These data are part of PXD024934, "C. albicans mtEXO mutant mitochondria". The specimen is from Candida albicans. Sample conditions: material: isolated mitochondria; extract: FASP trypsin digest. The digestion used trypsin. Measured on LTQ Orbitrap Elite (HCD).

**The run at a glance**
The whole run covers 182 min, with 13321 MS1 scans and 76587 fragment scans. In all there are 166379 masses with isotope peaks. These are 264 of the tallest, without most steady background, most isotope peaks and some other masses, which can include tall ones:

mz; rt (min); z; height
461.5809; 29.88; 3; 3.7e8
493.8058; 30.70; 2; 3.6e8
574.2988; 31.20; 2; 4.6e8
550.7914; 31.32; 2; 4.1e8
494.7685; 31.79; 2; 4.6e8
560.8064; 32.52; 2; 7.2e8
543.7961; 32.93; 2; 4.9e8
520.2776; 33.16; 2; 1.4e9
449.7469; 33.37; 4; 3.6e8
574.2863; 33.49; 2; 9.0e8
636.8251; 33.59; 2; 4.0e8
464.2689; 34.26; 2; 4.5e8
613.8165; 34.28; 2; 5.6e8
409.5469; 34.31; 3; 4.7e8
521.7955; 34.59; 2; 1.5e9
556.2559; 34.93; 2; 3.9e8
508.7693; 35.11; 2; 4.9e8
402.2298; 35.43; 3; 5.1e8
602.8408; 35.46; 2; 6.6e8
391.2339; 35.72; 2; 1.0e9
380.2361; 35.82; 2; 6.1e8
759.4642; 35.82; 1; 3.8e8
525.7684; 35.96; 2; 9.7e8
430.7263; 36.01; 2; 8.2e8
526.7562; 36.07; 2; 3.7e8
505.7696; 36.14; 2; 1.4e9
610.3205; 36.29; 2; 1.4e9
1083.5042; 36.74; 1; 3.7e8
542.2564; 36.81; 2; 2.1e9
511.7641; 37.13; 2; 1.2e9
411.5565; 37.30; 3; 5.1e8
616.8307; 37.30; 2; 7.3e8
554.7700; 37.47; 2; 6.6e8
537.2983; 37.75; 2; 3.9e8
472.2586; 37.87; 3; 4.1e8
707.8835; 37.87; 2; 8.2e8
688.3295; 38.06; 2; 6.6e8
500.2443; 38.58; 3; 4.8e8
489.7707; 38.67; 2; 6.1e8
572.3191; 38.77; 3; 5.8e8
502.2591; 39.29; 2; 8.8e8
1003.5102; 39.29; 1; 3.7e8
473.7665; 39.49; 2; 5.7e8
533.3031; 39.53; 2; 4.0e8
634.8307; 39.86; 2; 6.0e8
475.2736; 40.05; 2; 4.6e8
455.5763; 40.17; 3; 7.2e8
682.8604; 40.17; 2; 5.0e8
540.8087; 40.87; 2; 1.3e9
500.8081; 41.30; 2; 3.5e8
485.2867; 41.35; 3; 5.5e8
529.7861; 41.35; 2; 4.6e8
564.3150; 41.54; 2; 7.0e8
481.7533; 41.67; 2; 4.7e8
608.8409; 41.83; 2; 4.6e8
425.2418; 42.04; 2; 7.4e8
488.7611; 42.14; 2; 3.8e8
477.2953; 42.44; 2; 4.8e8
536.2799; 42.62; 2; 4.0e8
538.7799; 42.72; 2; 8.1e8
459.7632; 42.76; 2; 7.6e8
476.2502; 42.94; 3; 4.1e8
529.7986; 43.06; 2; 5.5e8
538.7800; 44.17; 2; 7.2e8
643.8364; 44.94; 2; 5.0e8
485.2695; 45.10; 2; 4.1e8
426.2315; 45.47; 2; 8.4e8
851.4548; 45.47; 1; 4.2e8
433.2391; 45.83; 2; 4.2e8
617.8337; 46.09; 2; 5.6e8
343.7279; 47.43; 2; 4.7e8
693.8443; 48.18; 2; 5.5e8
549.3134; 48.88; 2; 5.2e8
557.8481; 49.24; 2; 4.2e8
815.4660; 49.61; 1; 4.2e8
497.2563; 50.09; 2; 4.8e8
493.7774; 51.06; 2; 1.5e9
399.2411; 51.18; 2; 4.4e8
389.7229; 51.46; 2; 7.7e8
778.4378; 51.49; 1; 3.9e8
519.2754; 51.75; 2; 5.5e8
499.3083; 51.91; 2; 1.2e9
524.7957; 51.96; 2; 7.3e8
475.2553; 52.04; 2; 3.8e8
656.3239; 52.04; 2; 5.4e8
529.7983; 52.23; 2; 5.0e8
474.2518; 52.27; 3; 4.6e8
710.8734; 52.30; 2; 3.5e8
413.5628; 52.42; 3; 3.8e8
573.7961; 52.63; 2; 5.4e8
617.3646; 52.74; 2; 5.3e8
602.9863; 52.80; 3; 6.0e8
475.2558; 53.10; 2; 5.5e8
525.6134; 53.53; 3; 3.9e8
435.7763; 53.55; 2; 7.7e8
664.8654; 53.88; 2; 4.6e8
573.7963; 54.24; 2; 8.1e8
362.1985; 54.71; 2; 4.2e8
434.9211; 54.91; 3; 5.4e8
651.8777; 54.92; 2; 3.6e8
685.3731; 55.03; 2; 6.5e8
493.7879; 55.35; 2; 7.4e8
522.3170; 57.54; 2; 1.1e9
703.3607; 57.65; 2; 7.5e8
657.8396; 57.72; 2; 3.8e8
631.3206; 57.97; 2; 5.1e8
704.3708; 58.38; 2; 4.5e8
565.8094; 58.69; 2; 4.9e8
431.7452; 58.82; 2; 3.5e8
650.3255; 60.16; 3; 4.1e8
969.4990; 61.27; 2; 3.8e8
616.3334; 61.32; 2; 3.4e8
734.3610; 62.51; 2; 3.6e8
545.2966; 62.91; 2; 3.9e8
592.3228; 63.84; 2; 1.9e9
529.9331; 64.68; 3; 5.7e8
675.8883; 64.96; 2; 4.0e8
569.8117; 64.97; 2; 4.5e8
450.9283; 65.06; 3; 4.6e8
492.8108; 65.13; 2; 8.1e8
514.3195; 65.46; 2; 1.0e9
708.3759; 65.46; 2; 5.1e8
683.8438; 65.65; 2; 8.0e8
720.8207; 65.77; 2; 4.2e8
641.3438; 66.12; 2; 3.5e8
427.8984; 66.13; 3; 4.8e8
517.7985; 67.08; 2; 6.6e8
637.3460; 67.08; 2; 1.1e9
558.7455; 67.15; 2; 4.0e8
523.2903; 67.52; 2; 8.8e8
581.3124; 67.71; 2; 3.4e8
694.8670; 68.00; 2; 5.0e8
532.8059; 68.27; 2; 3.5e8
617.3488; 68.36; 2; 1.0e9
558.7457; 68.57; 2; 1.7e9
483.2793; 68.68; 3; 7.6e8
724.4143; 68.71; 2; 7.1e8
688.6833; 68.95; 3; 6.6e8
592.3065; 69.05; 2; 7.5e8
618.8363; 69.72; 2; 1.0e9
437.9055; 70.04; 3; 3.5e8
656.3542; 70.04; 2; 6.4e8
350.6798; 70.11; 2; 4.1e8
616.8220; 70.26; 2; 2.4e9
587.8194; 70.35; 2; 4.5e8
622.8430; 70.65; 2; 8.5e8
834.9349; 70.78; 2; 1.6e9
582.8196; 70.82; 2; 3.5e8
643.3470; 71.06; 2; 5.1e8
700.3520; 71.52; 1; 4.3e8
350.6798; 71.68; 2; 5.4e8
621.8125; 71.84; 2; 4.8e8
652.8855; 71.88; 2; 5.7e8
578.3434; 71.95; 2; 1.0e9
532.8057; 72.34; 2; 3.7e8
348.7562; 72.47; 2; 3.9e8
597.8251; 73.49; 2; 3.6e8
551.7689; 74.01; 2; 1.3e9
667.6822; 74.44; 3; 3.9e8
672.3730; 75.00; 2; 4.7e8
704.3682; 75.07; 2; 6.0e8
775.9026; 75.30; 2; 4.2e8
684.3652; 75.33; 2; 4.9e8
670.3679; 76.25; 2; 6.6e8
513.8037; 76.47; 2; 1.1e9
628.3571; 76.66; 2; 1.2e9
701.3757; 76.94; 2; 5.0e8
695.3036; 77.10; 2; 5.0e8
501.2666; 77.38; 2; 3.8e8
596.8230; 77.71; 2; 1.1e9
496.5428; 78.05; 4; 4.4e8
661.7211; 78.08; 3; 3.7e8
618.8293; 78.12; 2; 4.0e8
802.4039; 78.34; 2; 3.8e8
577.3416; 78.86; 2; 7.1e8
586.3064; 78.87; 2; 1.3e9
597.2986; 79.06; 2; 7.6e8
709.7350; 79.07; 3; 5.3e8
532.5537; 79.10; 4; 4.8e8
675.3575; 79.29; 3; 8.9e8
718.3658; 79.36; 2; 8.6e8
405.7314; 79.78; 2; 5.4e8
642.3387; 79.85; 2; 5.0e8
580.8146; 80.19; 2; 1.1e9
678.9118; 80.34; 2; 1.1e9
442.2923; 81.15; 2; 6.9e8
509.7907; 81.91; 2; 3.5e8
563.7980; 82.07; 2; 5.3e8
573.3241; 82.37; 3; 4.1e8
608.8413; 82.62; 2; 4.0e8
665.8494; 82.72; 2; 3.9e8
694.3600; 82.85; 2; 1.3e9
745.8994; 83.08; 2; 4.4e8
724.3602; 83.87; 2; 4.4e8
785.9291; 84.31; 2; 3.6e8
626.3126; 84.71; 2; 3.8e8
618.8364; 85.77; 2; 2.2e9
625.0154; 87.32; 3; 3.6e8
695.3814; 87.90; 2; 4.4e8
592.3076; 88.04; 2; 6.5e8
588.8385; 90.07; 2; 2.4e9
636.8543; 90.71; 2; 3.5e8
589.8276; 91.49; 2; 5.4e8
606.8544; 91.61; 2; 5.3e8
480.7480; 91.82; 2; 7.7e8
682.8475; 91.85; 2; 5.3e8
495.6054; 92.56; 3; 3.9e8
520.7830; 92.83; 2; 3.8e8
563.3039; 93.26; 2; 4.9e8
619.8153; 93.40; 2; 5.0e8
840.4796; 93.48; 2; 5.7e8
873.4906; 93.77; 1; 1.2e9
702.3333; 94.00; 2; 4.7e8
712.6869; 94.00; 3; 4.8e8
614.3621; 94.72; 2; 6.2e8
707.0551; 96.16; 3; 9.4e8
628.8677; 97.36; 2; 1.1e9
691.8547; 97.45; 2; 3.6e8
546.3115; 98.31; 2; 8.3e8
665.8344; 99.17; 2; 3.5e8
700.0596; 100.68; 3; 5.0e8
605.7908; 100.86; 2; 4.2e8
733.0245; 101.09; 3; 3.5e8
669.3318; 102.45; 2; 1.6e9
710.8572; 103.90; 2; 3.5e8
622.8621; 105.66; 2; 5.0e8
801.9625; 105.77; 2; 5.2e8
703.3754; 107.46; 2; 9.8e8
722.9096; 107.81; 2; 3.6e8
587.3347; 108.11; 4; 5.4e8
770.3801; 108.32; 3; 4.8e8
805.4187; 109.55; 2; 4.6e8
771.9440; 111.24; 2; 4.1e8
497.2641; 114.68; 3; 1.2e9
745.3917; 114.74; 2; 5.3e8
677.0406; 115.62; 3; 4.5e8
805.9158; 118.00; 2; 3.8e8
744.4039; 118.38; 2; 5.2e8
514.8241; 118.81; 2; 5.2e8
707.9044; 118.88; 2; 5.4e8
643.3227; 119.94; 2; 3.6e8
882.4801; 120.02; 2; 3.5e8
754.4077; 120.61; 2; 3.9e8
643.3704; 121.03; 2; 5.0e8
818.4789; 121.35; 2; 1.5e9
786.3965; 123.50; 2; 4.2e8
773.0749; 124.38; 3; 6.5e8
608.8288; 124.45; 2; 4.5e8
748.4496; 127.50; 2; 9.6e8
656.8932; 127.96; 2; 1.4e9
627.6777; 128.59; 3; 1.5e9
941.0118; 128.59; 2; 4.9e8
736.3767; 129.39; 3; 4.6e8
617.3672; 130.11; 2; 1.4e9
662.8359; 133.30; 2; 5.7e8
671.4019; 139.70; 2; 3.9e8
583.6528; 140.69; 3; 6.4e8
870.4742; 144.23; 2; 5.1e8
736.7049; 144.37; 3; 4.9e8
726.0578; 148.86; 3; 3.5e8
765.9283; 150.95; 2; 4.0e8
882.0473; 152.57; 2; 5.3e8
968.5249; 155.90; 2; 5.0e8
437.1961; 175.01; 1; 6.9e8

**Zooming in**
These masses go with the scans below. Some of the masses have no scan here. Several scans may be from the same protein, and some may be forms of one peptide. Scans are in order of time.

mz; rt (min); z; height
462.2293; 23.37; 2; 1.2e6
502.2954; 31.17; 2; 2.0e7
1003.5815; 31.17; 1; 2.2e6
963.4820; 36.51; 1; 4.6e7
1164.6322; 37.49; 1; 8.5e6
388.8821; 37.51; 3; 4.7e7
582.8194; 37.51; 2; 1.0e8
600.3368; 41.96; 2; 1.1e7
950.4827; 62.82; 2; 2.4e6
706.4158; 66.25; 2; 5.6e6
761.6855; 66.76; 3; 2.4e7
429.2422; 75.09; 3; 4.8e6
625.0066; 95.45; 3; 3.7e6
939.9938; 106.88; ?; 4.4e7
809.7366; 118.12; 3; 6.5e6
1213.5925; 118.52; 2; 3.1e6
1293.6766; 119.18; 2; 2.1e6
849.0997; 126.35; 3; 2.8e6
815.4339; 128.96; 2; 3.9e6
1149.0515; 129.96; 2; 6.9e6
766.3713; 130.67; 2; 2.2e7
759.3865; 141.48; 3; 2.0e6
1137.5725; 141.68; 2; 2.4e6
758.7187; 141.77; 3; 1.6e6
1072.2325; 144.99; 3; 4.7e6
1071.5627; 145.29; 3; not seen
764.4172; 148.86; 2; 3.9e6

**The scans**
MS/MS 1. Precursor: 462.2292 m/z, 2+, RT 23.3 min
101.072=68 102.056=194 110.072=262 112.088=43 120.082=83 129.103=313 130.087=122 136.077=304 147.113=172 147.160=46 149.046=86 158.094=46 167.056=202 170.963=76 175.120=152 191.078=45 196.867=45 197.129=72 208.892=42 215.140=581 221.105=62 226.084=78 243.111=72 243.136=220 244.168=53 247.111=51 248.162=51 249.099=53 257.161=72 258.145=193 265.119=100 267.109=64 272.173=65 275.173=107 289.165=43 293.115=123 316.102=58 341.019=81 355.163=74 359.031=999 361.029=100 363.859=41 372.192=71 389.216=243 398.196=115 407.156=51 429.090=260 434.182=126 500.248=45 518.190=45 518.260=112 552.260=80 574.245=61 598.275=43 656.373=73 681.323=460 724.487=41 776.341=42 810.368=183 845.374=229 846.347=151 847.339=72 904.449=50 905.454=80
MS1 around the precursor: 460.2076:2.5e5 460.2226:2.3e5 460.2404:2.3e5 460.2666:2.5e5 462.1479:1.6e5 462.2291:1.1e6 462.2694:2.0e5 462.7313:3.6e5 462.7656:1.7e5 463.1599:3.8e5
Shortlist:
  LEYENQK (prob. 0.99)
From: Cytochrome c oxidase assembly factor 3 (CAALFM_C701610WA, A0A1D8PQV7)
Assigned peaks:
m/z 101.072: imm. Q
m/z 102.056: imm. E
m/z 129.103: y1-H2O
m/z 130.087: y1-NH3
m/z 136.077: imm. Y
m/z 147.113: y1
m/z 215.140: a2
m/z 243.136: b2
m/z 257.161: y2-H2O
m/z 258.145: y2-NH3
m/z 275.173: y2
m/z 372.192: y3-NH3
m/z 389.216: y3
m/z 407.156: int YEN
m/z 500.248: y4-H2O
m/z 518.260: y4
m/z 681.323: y5
m/z 810.368: y6

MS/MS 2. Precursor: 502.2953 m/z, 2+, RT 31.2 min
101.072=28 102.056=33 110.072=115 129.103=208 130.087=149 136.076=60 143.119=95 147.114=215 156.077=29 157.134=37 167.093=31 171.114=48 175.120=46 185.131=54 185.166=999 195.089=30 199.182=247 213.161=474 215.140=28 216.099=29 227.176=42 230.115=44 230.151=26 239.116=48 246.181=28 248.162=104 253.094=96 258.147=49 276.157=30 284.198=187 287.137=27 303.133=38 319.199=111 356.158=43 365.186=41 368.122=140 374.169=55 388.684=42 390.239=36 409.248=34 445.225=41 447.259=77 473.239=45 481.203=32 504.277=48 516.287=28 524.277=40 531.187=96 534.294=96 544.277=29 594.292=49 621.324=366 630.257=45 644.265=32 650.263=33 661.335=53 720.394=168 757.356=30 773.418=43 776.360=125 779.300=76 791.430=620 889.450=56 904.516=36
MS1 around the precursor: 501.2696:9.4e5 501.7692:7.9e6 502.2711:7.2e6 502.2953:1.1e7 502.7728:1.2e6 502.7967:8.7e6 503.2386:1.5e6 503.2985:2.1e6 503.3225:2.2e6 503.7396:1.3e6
Shortlist:
  VIAVSSGAATK (prob. 0.99)
From: Sepiapterin reductase family protein (CAALFM_C104430CA, A0A1D8PDA0)
Assigned peaks:
m/z 129.103: y1-H2O
m/z 130.087: y1-NH3
m/z 143.119: int AV-CO
m/z 147.114: y1
m/z 157.134: int IA-CO
m/z 171.114: int AV
m/z 185.131: int IA
m/z 185.166: a2
m/z 213.161: b2
m/z 216.099: int SGA
m/z 230.151: y2-H2O
m/z 248.162: y2
m/z 258.147: int AVS
m/z 284.198: b3
m/z 287.137: int SGAA
m/z 303.133: int SSGA
m/z 319.199: y3
m/z 390.239: y4
m/z 447.259: y5
m/z 534.294: y6
m/z 621.324: y7
m/z 720.394: y8
m/z 773.418: y9-H2O
m/z 791.430: y9
m/z 904.516: y10

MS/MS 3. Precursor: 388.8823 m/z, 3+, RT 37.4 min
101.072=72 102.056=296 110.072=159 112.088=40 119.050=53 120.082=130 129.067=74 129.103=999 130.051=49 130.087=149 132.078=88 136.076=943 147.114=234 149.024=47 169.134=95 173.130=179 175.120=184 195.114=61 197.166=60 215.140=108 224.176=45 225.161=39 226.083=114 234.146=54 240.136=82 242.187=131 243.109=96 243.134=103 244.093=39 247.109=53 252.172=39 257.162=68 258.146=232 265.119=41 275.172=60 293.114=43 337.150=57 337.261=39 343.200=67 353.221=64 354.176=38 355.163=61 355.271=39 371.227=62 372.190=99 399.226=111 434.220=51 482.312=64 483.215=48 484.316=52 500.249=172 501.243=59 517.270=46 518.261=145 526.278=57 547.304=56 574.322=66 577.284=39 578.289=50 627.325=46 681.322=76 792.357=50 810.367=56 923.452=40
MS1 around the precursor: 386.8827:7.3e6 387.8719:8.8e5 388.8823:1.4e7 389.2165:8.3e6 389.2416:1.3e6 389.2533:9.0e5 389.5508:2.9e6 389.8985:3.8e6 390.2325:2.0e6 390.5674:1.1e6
Compared with scan 1, this peptide measures about 241.18 Da heavier. The peaks in common include scan 1's y1, y2, y4, y5 and y6. Moved by the same mass: that scan's b2 to 484.316 (b4 here).
Shortlist:
  LKLEYENQK (prob. 0.99)
From: Cytochrome c oxidase assembly factor 3 (CAALFM_C701610WA, A0A1D8PQV7)
Assigned peaks:
m/z 101.072: imm. Q
m/z 102.056: imm. E
m/z 129.103: y1-H2O
m/z 130.087: y1-NH3
m/z 136.076: imm. Y
m/z 147.114: y1
m/z 169.134: b3-H2O(2+)
m/z 195.114: y3(2+)
m/z 215.140: int LE-CO
m/z 224.176: b2-H2O
m/z 225.161: b2-NH3
m/z 226.083: int EN-H2O
m/z 234.146: b4-NH3(2+)
m/z 242.187: b2
m/z 243.109: int NQ
m/z 243.134: int LE
m/z 244.093: int EN
m/z 257.162: y2-H2O
m/z 258.146: y2-NH3
m/z 265.119: int EY-CO
m/z 275.172: y2
m/z 293.114: int EY
m/z 337.261: b3-H2O
m/z 355.271: b3
m/z 372.190: y3-NH3
m/z 484.316: b4
m/z 500.249: y4-H2O
m/z 517.270: y8-H2O(2+)
m/z 518.261: y4
m/z 526.278: y8(2+)
m/z 681.322: y5
m/z 792.357: y6-H2O
m/z 810.367: y6
m/z 923.452: y7

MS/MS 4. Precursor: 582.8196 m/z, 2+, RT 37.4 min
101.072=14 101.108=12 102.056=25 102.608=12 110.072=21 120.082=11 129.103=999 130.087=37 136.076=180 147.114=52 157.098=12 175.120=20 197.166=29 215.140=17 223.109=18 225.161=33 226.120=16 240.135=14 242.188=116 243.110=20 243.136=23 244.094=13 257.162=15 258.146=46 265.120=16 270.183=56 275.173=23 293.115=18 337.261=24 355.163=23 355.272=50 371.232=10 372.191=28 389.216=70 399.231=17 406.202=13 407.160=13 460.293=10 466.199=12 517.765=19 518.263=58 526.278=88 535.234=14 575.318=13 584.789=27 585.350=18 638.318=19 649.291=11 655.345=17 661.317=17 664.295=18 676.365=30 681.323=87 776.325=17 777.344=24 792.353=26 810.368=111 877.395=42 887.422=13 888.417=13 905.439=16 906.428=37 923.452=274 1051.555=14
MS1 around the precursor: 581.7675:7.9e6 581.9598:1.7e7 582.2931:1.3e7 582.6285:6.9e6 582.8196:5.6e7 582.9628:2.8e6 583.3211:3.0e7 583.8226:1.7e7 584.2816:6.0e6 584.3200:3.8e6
Same neutral mass as scan 3, at another charge and at about the same time. The peaks in common include scan 3's b3, y1, y2, y4, y5, y6, y7 and y8(2+).
Shortlist:
  LKLEYENQK (prob. 0.99)
From: Cytochrome c oxidase assembly factor 3 (CAALFM_C701610WA, A0A1D8PQV7)
Assigned peaks:
m/z 101.072: imm. Q
m/z 101.108: imm. K
m/z 102.056: imm. E
m/z 129.103: y1-H2O
m/z 130.087: y1-NH3
m/z 136.076: imm. Y
m/z 147.114: y1
m/z 215.140: int LE-CO
m/z 225.161: b2-NH3
m/z 242.188: b2
m/z 243.110: int NQ
m/z 243.136: int LE
m/z 244.094: int EN
m/z 257.162: y2-H2O
m/z 258.146: y2-NH3
m/z 265.120: int EY-CO
m/z 275.173: y2
m/z 293.115: int EY
m/z 337.261: b3-H2O
m/z 355.272: b3
m/z 371.232: int KLE
m/z 372.191: y3-NH3
m/z 389.216: y3
m/z 406.202: int LEY
m/z 407.160: int YEN
m/z 517.765: y8-NH3(2+)
m/z 518.263: y4
m/z 526.278: y8(2+)
m/z 664.295: y5-NH3
m/z 681.323: y5
m/z 792.353: y6-H2O
m/z 810.368: y6
m/z 905.439: y7-H2O
m/z 906.428: y7-NH3
m/z 923.452: y7
m/z 1051.555: y8

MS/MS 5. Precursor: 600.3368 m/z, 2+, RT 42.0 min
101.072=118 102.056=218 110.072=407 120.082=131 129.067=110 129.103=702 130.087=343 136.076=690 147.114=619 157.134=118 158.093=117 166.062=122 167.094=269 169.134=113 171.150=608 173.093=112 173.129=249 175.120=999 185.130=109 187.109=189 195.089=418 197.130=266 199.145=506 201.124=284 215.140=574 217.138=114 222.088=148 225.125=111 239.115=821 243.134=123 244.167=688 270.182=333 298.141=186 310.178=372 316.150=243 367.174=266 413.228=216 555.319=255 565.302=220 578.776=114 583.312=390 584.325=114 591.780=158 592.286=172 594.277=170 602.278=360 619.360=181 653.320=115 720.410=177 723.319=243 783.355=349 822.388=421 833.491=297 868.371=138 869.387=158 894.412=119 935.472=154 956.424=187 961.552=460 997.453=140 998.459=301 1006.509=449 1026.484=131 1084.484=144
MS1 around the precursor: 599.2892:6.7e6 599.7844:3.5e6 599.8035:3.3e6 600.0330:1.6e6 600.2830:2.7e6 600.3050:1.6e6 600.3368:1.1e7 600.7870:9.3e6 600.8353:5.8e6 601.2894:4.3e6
Shortlist:
  THQITPALYR (prob. 0.90)
From: Cytochrome c oxidase assembly factor 3 (CAALFM_C701610WA, A0A1D8PQV7)
Assigned peaks:
m/z 101.072: imm. Q
m/z 110.072: imm. H
m/z 136.076: imm. Y
m/z 158.093: y1-NH3
m/z 175.120: y1
m/z 239.115: b2
m/z 367.174: b3
m/z 619.360: y5
m/z 720.410: y6
m/z 833.491: y7
m/z 961.552: y8

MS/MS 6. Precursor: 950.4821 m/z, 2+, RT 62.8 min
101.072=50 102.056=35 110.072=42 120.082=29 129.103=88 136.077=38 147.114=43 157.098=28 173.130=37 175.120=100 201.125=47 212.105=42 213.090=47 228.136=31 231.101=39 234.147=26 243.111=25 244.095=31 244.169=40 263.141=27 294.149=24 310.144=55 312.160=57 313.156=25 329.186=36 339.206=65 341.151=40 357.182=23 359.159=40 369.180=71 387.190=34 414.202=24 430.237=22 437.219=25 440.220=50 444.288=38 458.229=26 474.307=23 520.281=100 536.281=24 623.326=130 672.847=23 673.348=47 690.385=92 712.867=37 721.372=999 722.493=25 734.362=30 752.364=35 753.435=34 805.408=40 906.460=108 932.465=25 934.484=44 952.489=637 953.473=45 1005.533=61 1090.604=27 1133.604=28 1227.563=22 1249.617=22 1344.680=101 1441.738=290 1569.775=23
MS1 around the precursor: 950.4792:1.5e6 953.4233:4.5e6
Shortlist:
  ETVGAPPNQVTDSETVVR as its M+1 isotope (prob. 0.99)
From: Retromer subunit (PEP8, A0A1D8PJS7)
Assigned peaks:
m/z 101.072: imm. Q
m/z 102.056: a1
m/z 129.103: int VG-CO
m/z 157.098: int VG
m/z 173.130: int TV-CO
m/z 175.120: y1
m/z 201.125: int TV
m/z 212.105: int PN
m/z 213.090: b2-H2O
m/z 228.136: int QV
m/z 231.101: b2
m/z 243.111: int NQ
m/z 312.160: b3-H2O
m/z 329.186: int QVT
m/z 369.180: b4-H2O
m/z 387.190: b4
m/z 437.219: int PPNQ
m/z 440.220: b5-H2O
m/z 458.229: b5
m/z 474.307: y4
m/z 672.847: y12(2+)
m/z 673.348: y6-NH3
m/z 690.385: y6
m/z 712.867: y13-NH3(2+)
m/z 721.372: y13(2+)
m/z 805.408: y7
m/z 906.460: y8
m/z 1005.533: y9
m/z 1133.604: y10
m/z 1344.680: y12
m/z 1441.738: y13
m/z 1569.775: y15

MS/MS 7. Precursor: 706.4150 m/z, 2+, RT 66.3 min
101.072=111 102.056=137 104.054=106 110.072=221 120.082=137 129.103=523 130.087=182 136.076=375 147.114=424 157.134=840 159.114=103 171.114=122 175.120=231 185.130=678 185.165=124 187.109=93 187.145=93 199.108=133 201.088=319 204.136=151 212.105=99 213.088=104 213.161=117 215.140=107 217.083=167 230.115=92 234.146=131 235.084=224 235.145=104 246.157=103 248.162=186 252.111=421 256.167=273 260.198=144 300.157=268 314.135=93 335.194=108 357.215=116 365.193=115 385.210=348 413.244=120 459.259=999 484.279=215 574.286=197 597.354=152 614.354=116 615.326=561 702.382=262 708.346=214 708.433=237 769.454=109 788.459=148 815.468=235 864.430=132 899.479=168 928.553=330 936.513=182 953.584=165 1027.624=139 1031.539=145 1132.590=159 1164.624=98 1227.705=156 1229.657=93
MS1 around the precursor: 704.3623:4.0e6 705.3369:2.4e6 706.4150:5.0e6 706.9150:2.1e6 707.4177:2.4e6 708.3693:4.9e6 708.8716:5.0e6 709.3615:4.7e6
Shortlist:
  AIAEVLLKDPNTK (prob. 0.99)
From: Sepiapterin reductase family protein (CAALFM_C104430CA, A0A1D8PDA0)
Assigned peaks:
m/z 102.056: imm. E
m/z 129.103: y1-H2O
m/z 130.087: y1-NH3
m/z 147.114: y1
m/z 157.134: a2
m/z 185.130: b2
m/z 185.165: int VL-CO
m/z 201.088: int AE
m/z 212.105: int PN
m/z 213.088: int DP
m/z 213.161: int VL
m/z 248.162: y2
m/z 256.167: b3
m/z 300.157: int AEV
m/z 357.215: a4
m/z 385.210: b4
m/z 413.244: int IAEV
m/z 459.259: y4
m/z 484.279: b5
m/z 574.286: y5
m/z 614.354: y11(2+)
m/z 702.382: y6
m/z 815.468: y7
m/z 928.553: y8
m/z 1027.624: y9
m/z 1227.705: y11

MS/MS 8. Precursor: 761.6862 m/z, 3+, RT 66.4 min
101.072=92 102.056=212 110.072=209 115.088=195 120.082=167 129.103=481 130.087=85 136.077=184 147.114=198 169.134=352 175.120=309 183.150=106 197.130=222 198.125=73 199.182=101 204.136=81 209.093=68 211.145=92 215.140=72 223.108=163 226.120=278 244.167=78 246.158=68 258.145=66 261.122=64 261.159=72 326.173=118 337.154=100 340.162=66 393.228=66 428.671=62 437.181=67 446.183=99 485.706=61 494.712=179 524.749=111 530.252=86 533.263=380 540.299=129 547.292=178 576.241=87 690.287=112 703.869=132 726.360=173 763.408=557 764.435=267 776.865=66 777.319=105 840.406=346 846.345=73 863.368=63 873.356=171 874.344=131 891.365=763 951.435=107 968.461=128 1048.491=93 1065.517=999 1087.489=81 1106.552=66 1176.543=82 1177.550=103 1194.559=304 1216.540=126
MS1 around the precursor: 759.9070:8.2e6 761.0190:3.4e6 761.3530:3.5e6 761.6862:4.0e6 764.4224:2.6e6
Shortlist: unidentified

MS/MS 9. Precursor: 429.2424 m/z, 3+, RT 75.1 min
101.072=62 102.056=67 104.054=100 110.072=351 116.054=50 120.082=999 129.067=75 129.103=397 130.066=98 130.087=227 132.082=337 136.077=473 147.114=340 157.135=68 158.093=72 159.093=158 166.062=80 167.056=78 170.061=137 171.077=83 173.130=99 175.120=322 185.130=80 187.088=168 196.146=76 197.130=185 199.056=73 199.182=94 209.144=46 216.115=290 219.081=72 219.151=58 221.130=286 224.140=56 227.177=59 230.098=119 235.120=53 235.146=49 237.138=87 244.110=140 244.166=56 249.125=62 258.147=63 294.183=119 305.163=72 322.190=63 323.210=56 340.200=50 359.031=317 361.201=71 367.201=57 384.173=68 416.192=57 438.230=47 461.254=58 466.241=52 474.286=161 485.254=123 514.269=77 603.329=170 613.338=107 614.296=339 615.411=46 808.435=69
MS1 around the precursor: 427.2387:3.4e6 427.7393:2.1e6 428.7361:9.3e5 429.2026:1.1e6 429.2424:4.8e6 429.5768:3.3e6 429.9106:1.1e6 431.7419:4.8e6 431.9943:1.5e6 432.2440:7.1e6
Shortlist:
  QIVHPGFNVFK (prob. 0.90)
From: Mnn4p (MNN4, Q8TG35)
Assigned peaks:
m/z 101.072: a1
m/z 110.072: imm. H
m/z 120.082: imm. F
m/z 129.103: y1-H2O
m/z 130.087: y1-NH3
m/z 147.114: y1
m/z 197.130: y3(2+)
m/z 224.140: b2-H2O
m/z 294.183: y2
m/z 323.210: b3-H2O
m/z 416.192: int PGFN
m/z 438.230: b8-H2O(2+)
m/z 461.254: b4-NH3
m/z 514.269: y9-NH3(2+)
m/z 808.435: y7

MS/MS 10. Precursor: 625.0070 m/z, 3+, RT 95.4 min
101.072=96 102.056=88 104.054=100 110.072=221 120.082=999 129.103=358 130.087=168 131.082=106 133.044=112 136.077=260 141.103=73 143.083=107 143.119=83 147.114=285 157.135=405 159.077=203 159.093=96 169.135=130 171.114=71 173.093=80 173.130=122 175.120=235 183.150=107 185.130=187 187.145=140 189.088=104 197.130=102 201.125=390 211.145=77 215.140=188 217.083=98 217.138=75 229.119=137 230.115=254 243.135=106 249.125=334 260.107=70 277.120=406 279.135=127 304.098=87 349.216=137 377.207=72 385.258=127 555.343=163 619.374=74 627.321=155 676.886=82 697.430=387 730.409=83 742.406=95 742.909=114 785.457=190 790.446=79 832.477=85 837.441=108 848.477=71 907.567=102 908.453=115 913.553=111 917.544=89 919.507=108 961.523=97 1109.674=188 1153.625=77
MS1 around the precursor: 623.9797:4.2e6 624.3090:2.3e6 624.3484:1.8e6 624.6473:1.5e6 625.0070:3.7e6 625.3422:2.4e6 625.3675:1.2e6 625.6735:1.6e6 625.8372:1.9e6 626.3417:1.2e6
Shortlist:
  FEIMDGAPVKGETIPIR (prob. 0.99)
From: Retromer subunit (PEP8, A0A1D8PJS7)
Assigned peaks:
m/z 102.056: imm. E
m/z 104.054: imm. M
m/z 120.082: imm. F
m/z 175.120: y1
m/z 249.125: a2
m/z 277.120: b2
m/z 304.098: int MDG
m/z 385.258: y3
m/z 555.343: y10(2+)
m/z 619.374: y12(2+)
m/z 676.886: y13(2+)
m/z 742.406: y14(2+)
m/z 742.909: y14(2+) 13C
m/z 785.457: y7
m/z 913.553: y8
m/z 1109.674: y10

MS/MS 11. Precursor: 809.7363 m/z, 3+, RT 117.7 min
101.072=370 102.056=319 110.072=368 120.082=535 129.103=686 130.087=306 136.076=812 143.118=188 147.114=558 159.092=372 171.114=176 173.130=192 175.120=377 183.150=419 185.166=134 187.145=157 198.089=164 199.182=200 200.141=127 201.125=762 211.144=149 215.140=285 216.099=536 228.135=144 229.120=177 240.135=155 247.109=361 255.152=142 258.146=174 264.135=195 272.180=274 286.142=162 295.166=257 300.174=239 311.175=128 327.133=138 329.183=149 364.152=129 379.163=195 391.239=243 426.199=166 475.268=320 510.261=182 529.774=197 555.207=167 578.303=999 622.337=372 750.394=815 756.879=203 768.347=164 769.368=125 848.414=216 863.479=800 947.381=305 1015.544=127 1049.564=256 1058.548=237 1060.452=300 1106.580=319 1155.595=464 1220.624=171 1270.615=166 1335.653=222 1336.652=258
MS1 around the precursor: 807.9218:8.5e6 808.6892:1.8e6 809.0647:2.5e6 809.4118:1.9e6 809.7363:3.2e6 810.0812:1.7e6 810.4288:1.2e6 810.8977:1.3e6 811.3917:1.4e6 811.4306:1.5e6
Shortlist:
  KMGDDDLGDIPIPPISDEELQK as its M+2 isotope (prob. 0.90)
From: Cytochrome c oxidase assembly factor 3 (CAALFM_C701610WA, A0A1D8PQV7)
Assigned peaks:
m/z 101.072: imm. Q
m/z 102.056: imm. E
m/z 129.103: y1-H2O
m/z 130.087: y1-NH3
m/z 147.114: y1
m/z 258.146: y2-NH3
m/z 286.142: int DLG
m/z 379.163: b7-H2O(2+)
m/z 510.261: int PPISD
m/z 529.774: y9(2+)
m/z 578.303: y10(2+)
m/z 848.414: y7
m/z 947.381: b9
m/z 1058.548: y9
m/z 1060.452: b10
m/z 1155.595: y10
m/z 1270.615: b12

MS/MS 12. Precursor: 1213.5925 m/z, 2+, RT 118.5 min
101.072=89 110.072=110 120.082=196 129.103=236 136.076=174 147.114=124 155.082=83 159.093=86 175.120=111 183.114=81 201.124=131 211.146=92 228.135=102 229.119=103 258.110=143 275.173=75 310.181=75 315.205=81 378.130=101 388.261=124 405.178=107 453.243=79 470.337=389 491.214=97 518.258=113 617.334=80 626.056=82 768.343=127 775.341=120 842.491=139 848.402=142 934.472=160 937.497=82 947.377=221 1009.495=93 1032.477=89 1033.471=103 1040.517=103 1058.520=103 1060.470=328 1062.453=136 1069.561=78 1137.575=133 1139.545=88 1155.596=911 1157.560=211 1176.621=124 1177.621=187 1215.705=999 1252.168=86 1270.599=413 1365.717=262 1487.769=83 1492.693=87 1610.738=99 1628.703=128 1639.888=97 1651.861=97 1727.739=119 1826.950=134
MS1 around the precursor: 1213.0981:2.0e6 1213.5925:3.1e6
Shortlist:
  KMGDDDLGDIPIPPISDEELQK as its M+1 isotope (prob. 0.90)
From: Cytochrome c oxidase assembly factor 3 (CAALFM_C701610WA, A0A1D8PQV7)
Assigned peaks:
m/z 101.072: imm. Q
m/z 129.103: y1-H2O
m/z 147.114: y1
m/z 275.173: y2
m/z 388.261: y3
m/z 775.341: b7
m/z 848.402: y7
m/z 947.377: b9
m/z 1032.477: a10
m/z 1040.517: y9-H2O
m/z 1058.520: y9
m/z 1060.470: b10
m/z 1137.575: y10-H2O
m/z 1155.596: y10
m/z 1270.599: b12
m/z 1365.717: y12

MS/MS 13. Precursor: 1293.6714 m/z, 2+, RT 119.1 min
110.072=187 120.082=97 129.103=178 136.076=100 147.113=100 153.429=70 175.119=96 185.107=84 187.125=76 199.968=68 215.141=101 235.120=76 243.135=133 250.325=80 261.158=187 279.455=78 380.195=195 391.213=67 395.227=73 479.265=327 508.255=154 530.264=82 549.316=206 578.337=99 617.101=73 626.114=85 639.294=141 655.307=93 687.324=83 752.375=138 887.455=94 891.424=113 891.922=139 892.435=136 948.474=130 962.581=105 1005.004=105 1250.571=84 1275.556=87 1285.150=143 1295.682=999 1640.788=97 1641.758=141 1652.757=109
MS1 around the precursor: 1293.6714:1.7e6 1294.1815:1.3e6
Shortlist:
  ELHQMLKEEELQ[+0.9840]DSALLVFANK (prob. 0.55)
  ELHQMLKEEELQDSALLVFANK as its M+1 isotope (prob. 0.35)
From: Arf family GTPase (ARL1, Q5AMP3)
Assigned peaks, taking the likeliest candidate:
m/z 110.072: imm. H
m/z 120.082: imm. F
m/z 129.103: y1-H2O
m/z 147.113: y1
m/z 215.141: a2
m/z 243.135: b2
m/z 261.158: y2
m/z 380.195: b3
m/z 479.265: y4
m/z 508.255: b4
m/z 578.337: y5
m/z 639.294: b5
m/z 752.375: b6
m/z 891.922: b15(2+)
m/z 948.474: b16(2+)
m/z 962.581: y9
m/z 1005.004: b17(2+)
m/z 1250.571: b10-NH3
m/z 1285.150: precursor-NH3(2+)

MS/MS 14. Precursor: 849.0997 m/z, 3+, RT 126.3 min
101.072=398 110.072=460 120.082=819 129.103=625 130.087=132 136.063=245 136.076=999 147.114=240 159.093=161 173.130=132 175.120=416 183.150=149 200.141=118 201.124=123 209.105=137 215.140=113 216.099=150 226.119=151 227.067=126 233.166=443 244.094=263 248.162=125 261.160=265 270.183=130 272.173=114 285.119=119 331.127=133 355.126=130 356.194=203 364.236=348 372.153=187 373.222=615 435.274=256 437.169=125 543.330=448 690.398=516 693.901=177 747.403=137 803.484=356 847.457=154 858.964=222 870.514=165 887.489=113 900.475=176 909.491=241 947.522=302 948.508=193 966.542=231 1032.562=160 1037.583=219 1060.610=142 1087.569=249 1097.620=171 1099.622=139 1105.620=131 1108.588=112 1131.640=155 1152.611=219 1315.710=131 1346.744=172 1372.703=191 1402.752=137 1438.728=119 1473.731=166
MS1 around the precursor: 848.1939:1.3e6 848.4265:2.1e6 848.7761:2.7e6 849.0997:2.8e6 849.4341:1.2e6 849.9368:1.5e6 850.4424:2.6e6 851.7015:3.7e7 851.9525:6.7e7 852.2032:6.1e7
Shortlist:
  QDQPGAMTAAEVSQALSLTDLKDR (prob. 0.90)
From: Arf family GTPase (ARL1, Q5AMP3)
Assigned peaks:
m/z 101.072: a1
m/z 175.120: y1
m/z 216.099: a2
m/z 226.119: int PGA
m/z 227.067: b2-NH3
m/z 244.094: b2
m/z 355.126: b3-NH3
m/z 372.153: b3
m/z 747.403: y6
m/z 858.964: y16(2+)
m/z 900.475: y17-H2O(2+)
m/z 909.491: y17(2+)
m/z 947.522: y8
m/z 1060.610: y9
m/z 1087.569: y21(2+)
m/z 1131.640: y10
m/z 1346.744: y12

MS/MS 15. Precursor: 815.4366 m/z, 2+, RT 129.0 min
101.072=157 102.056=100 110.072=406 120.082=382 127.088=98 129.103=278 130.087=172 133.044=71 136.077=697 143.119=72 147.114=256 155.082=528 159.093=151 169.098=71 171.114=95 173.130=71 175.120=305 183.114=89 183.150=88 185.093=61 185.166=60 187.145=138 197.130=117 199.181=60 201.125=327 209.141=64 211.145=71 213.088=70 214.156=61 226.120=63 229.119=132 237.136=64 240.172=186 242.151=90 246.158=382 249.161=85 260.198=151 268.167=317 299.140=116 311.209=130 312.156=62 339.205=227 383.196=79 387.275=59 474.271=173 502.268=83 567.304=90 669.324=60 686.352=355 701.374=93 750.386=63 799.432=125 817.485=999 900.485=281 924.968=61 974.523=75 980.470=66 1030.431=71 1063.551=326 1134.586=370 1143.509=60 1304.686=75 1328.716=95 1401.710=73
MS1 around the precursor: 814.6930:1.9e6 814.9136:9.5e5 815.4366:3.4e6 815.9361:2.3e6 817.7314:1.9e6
Shortlist:
  DIPGIAYTIPDLDAR (prob. 0.90)
From: Flavin adenine dinucleotide transporter (FLC2, A0A1D8PTE4)
Assigned peaks:
m/z 136.077: imm. Y
m/z 175.120: y1
m/z 201.125: a2
m/z 229.119: b2
m/z 242.151: int GIA
m/z 246.158: y2
m/z 268.167: int IPG
m/z 339.205: int PGIA
m/z 383.196: b4
m/z 474.271: y4
m/z 502.268: int PGIAY
m/z 669.324: y6-NH3
m/z 686.352: y6
m/z 701.374: y13(2+)
m/z 799.432: y7
m/z 900.485: y8
m/z 1063.551: y9
m/z 1134.586: y10
m/z 1304.686: y12

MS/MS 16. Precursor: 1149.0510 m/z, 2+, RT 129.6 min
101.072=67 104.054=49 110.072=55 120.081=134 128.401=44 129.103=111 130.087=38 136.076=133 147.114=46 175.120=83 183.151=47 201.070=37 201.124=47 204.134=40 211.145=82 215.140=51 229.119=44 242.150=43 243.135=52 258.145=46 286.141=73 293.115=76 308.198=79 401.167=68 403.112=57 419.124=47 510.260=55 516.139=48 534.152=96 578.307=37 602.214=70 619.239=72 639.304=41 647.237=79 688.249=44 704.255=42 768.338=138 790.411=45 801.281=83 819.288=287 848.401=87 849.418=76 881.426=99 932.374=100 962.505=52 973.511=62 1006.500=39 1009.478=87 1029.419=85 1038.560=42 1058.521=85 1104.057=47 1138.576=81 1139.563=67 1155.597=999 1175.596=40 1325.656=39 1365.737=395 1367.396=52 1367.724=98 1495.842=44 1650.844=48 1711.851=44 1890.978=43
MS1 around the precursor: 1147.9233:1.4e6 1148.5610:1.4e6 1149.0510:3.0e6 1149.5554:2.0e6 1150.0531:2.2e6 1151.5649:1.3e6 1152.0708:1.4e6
Shortlist:
  MGDDDLGDIPIPPISDEELQK (prob. 0.99)
From: Cytochrome c oxidase assembly factor 3 (CAALFM_C701610WA, A0A1D8PQV7)
Assigned peaks:
m/z 101.072: imm. Q
m/z 104.054: imm. M
m/z 129.103: y1-H2O
m/z 130.087: y1-NH3
m/z 147.114: y1
m/z 183.151: int IP-CO
m/z 201.124: int IS
m/z 211.145: int IP
m/z 215.140: int EL-CO
m/z 229.119: int DL
m/z 242.150: int LQ
m/z 243.135: int EL
m/z 258.145: y2-NH3
m/z 286.141: int DLG
m/z 308.198: int PIP
m/z 401.167: int DDLG
m/z 403.112: int GDDD
m/z 419.124: b4
m/z 510.260: int PPISD
m/z 516.139: b5-H2O
m/z 534.152: b5
m/z 578.307: y10(2+)
m/z 619.239: a6
m/z 639.304: int PPISDE
m/z 647.237: b6
m/z 704.255: b7
m/z 801.281: b8-H2O
m/z 819.288: b8
m/z 848.401: y7
m/z 932.374: b9
m/z 1029.419: b10
m/z 1058.521: y9
m/z 1138.576: y10-NH3
m/z 1155.597: y10
m/z 1365.737: y12
m/z 1650.844: y15

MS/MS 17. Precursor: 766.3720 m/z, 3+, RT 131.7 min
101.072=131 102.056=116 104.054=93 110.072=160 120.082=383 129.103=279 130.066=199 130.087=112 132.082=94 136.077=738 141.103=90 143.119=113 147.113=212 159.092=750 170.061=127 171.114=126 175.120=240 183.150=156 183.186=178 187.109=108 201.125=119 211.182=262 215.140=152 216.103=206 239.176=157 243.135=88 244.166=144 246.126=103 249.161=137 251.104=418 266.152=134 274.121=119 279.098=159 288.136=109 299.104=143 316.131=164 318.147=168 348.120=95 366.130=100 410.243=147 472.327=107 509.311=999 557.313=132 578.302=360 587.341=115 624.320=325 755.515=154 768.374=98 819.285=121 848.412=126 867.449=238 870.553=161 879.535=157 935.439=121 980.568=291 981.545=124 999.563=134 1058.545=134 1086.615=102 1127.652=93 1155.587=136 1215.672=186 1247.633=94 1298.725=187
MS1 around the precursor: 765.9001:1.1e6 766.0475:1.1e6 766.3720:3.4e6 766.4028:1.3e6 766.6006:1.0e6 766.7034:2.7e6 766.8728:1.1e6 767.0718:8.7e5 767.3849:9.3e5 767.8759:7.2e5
The same neutral mass as scan 16, at another charge, but 2 min later. Shared peaks include scan 16's b8, y1, y7, y10 and y10(2+).
Shortlist:
  MGDDDLGDIPIPPISDEELQK (prob. 0.90)
From: Cytochrome c oxidase assembly factor 3 (CAALFM_C701610WA, A0A1D8PQV7)
Assigned peaks:
m/z 101.072: imm. Q
m/z 102.056: imm. E
m/z 104.054: imm. M
m/z 129.103: y1-H2O
m/z 130.087: y1-NH3
m/z 147.113: y1
m/z 578.302: y10(2+)
m/z 819.285: b8
m/z 848.412: y7
m/z 1058.545: y9
m/z 1155.587: y10

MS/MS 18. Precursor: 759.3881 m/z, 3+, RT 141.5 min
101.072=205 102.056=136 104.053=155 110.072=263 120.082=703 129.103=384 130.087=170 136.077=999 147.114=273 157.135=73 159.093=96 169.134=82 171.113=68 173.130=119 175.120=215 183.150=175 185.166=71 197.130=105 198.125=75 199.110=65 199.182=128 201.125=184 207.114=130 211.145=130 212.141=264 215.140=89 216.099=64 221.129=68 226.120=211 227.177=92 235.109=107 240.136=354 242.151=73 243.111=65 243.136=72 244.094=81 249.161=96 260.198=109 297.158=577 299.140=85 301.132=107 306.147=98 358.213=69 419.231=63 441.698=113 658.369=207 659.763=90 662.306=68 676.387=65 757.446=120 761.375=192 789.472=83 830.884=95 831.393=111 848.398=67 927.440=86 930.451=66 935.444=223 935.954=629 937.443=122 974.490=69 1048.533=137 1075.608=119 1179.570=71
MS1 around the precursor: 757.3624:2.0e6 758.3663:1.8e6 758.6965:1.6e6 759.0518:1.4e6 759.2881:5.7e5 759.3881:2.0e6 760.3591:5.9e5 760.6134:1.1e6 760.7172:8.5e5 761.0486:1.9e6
Shortlist:
  QDQPGAMTAAEVSQALSLTDLK as its M+2 isotope (prob. 0.70)
From: Arf family GTPase (ARL1, Q5AMP3), if the peptide is right
Assigned peaks:
m/z 101.072: a1
m/z 102.056: imm. E
m/z 104.053: imm. M
m/z 129.103: y1-H2O
m/z 130.087: y1-NH3
m/z 147.114: y1
m/z 216.099: a2
m/z 244.094: b2
m/z 260.198: y2
m/z 658.369: y6-H2O
m/z 676.387: y6
m/z 789.472: y7
m/z 1075.608: y10

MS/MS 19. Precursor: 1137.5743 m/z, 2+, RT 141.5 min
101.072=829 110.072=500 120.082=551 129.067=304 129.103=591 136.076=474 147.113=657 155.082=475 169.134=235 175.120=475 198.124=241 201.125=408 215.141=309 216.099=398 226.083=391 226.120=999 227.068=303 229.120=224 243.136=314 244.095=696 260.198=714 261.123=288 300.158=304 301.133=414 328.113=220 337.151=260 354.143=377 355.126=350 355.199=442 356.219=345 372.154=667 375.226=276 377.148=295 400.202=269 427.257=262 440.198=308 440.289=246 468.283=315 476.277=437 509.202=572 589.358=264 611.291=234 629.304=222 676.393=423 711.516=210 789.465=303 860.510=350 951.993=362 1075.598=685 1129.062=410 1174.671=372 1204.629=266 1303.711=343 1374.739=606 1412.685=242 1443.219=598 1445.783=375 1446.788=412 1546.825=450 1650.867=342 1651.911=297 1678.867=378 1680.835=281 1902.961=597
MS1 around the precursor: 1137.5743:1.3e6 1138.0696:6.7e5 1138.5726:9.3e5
Against scan 14, this peptide measures about 271.14 Da lighter. The peaks in common include that scan's b2 and b3. Moved by the same mass, divided by the ion's charge: that scan's y8 to 676.393 (y6 here), y9 to 789.465 (y7 here), y10 to 860.510 (y8 here), y12 to 1075.598 (y10 here), y21(2+) to 951.993 (y19(2+) here).
Shortlist:
  QDQPGAMTAAEVSQALSLTDLK (prob. 0.99)
From: Arf family GTPase (ARL1, Q5AMP3)
Assigned peaks:
m/z 101.072: a1
m/z 129.067: int GA
m/z 129.103: y1-H2O
m/z 147.113: y1
m/z 155.082: int PG
m/z 198.124: int QP-CO
m/z 201.125: int LS
m/z 215.141: int LT
m/z 216.099: a2
m/z 226.083: b2-H2O
m/z 226.120: int QP
m/z 227.068: b2-NH3
m/z 229.120: int EV
m/z 244.095: b2
m/z 260.198: y2
m/z 300.158: int AEV
m/z 354.143: b3-H2O
m/z 355.126: b3-NH3
m/z 372.154: b3
m/z 375.226: y3
m/z 476.277: y4
m/z 509.202: b5-NH3
m/z 589.358: y5
m/z 676.393: y6
m/z 789.465: y7
m/z 860.510: y8
m/z 951.993: y19(2+)
m/z 1075.598: y10
m/z 1129.062: precursor-NH3(2+)
m/z 1174.671: y11
m/z 1303.711: y12
m/z 1374.739: y13
m/z 1445.783: y14
m/z 1446.788: y14 13C
m/z 1546.825: y15
m/z 1902.961: y19

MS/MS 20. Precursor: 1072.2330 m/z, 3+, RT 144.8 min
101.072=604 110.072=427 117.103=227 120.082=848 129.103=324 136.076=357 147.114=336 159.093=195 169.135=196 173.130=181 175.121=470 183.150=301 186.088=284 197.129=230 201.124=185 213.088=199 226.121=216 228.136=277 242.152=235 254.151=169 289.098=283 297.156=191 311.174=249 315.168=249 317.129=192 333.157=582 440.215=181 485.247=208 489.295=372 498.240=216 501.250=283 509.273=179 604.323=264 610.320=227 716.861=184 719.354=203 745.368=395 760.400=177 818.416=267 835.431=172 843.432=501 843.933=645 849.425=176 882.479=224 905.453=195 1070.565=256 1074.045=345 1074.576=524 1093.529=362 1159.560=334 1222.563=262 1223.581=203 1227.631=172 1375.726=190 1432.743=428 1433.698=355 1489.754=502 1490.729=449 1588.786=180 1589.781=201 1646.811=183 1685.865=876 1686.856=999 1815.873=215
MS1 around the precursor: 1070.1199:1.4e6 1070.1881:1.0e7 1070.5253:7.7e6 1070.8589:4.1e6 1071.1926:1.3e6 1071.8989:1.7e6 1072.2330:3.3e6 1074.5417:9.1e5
Shortlist:
  FGQLNSIIANAGVLEPVGPIESTSVDDWKR as its M+2 isotope (prob. 0.75)
  FGQLNSIIAN[+0.9840]AGVLEPVGPIESTSVDDWKR as its M+1 isotope (prob. 0.15)
From: Sepiapterin reductase family protein (CAALFM_C104430CA, A0A1D8PDA0)
Assigned peaks, taking the likeliest candidate:
m/z 101.072: imm. Q
m/z 120.082: imm. F
m/z 159.093: imm. W
m/z 175.121: y1
m/z 228.136: int AGV
m/z 254.151: int PVG
m/z 297.156: int LNS-H2O
m/z 315.168: int LNS
m/z 333.157: b3
m/z 489.295: y3
m/z 604.323: y4
m/z 716.861: y12(2+)
m/z 719.354: y5
m/z 745.368: y13(2+)
m/z 760.400: b7
m/z 818.416: y6
m/z 843.432: y15(2+)
m/z 843.933: y15(2+) 13C
m/z 905.453: y7
m/z 1093.529: y9
m/z 1222.563: y10
m/z 1375.726: y26-NH3(2+)
m/z 1489.754: y13
m/z 1588.786: y14
m/z 1589.781: y14 13C
m/z 1685.865: y15
m/z 1686.856: y15 13C

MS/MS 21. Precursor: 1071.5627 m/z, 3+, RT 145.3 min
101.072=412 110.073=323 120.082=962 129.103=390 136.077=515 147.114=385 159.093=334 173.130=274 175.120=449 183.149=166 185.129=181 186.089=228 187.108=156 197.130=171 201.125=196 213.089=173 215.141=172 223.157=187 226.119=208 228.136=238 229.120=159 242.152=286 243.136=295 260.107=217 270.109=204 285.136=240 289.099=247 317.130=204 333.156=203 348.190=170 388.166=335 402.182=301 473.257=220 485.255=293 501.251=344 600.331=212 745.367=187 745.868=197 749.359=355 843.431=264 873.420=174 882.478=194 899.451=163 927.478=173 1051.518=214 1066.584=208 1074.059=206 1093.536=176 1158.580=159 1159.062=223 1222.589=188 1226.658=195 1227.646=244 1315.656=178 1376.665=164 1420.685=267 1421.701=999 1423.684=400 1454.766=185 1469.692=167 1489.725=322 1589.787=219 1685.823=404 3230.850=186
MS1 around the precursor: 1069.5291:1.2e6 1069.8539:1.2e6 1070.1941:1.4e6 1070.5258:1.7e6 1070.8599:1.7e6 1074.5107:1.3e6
Shortlist:
  FGQLNSIIANAGVLEPVGPIESTSVDDWKR (prob. 0.60)
From: Sepiapterin reductase family protein (CAALFM_C104430CA, A0A1D8PDA0), if the peptide is right
Assigned peaks:
m/z 101.072: imm. Q
m/z 120.082: imm. F
m/z 159.093: imm. W
m/z 175.120: y1
m/z 228.136: int AGV
m/z 333.156: b3
m/z 745.367: y13(2+)
m/z 745.868: y13(2+) 13C
m/z 843.431: y15(2+)
m/z 899.451: y16-NH3(2+)
m/z 927.478: b9-NH3
m/z 1093.536: y9
m/z 1222.589: y10
m/z 1489.725: y13
m/z 1685.823: y15

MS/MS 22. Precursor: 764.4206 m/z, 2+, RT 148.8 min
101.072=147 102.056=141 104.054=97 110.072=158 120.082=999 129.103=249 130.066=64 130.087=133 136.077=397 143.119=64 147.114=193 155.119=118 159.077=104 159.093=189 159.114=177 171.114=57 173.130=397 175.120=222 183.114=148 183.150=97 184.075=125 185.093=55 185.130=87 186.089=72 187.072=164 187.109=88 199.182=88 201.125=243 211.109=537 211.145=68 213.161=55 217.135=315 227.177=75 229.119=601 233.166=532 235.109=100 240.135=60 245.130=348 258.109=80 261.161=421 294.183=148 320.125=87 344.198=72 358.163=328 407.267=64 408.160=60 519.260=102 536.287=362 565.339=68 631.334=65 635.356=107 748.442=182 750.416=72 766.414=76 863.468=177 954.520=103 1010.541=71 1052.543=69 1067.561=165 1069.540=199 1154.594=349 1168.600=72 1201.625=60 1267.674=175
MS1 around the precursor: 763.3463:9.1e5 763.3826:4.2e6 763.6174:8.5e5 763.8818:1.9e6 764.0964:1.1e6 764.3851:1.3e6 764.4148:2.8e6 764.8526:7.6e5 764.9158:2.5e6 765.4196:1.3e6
Shortlist:
  LFLSGFDLVPTYR (prob. 0.99)
From: Retromer subunit (PEP8, A0A1D8PJS7)
Assigned peaks:
m/z 120.082: imm. F
m/z 136.077: imm. Y
m/z 175.120: y1
m/z 233.166: a2
m/z 261.161: b2
m/z 320.125: int GFD
m/z 519.260: y4-NH3
m/z 536.287: y4
m/z 635.356: y5
m/z 748.442: y6
m/z 863.468: y7
m/z 1010.541: y8
m/z 1067.561: y9
m/z 1154.594: y10
m/z 1267.674: y11

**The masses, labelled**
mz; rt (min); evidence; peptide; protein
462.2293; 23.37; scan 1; LEYENQK; Cytochrome c oxidase assembly factor 3 (A0A1D8PQV7)
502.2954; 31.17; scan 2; VIAVSSGAATK; Sepiapterin reductase family protein (A0A1D8PDA0)
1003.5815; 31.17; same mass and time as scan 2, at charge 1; VIAVSSGAATK; Sepiapterin reductase family protein (A0A1D8PDA0)
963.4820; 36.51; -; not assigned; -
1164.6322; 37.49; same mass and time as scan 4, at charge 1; LKLEYENQK; Cytochrome c oxidase assembly factor 3 (A0A1D8PQV7)
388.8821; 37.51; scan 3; LKLEYENQK; Cytochrome c oxidase assembly factor 3 (A0A1D8PQV7)
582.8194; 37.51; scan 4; LKLEYENQK; Cytochrome c oxidase assembly factor 3 (A0A1D8PQV7)
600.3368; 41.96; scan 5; THQITPALYR; Cytochrome c oxidase assembly factor 3 (A0A1D8PQV7)
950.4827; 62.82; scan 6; ETVGAPPNQVTDSETVVR as its M+1 isotope; PEP8
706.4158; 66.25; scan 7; AIAEVLLKDPNTK; Sepiapterin reductase family protein (A0A1D8PDA0)
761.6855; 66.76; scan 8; not assigned; -
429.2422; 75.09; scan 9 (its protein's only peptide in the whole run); QIVHPGFNVFK; MNN4 (rests on one peptide)
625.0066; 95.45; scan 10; FEIMDGAPVKGETIPIR; PEP8
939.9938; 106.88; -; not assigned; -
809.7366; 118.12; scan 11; KMGDDDLGDIPIPPISDEELQK as its M+2 isotope; Cytochrome c oxidase assembly factor 3 (A0A1D8PQV7)
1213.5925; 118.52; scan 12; KMGDDDLGDIPIPPISDEELQK as its M+1 isotope; Cytochrome c oxidase assembly factor 3 (A0A1D8PQV7)
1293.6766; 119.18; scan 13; ELHQMLKEEELQ[+0.9840]DSALLVFANK (uncertain); ARL1
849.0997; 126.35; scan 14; QDQPGAMTAAEVSQALSLTDLKDR; ARL1
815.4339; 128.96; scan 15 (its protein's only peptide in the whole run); DIPGIAYTIPDLDAR; FLC2 (rests on one peptide)
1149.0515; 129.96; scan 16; MGDDDLGDIPIPPISDEELQK; Cytochrome c oxidase assembly factor 3 (A0A1D8PQV7)
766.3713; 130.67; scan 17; MGDDDLGDIPIPPISDEELQK; Cytochrome c oxidase assembly factor 3 (A0A1D8PQV7)
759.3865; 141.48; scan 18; QDQPGAMTAAEVSQALSLTDLK as its M+2 isotope (uncertain); ARL1, if the peptide is right
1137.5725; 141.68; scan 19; QDQPGAMTAAEVSQALSLTDLK; ARL1
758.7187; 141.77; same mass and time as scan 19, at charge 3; QDQPGAMTAAEVSQALSLTDLK; ARL1
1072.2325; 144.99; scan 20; FGQLNSIIANAGVLEPVGPIESTSVDDWKR as its M+2 isotope (uncertain); Sepiapterin reductase family protein (A0A1D8PDA0)
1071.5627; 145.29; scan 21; FGQLNSIIANAGVLEPVGPIESTSVDDWKR (uncertain); Sepiapterin reductase family protein (A0A1D8PDA0), if the peptide is right
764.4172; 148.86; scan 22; LFLSGFDLVPTYR; PEP8

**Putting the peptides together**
- Scans 1, 3, 4, 5, 11, 12, 16 and 17: 5 peptides of Cytochrome c oxidase assembly factor 3 (CAALFM_C701610WA, A0A1D8PQV7). These scans cover residues 19-28 and 58-88 of its 88 residues.
- Scans 2, 7 and 20: 3 peptides of Sepiapterin reductase family protein (CAALFM_C104430CA, A0A1D8PDA0). These scans cover residues 17-29, 76-105 and 132-142 of its 253 residues. Scan 21 may belong here too.
- Scans 6, 10 and 22: 3 peptides of Retromer subunit (PEP8, A0A1D8PJS7). These scans cover residues 264-311 of its 347 residues.
- Scans 13, 14 and 19: 3 peptides of Arf family GTPase (ARL1, Q5AMP3). These scans cover residues 109-154 of its 185 residues. Scan 18 may belong here too.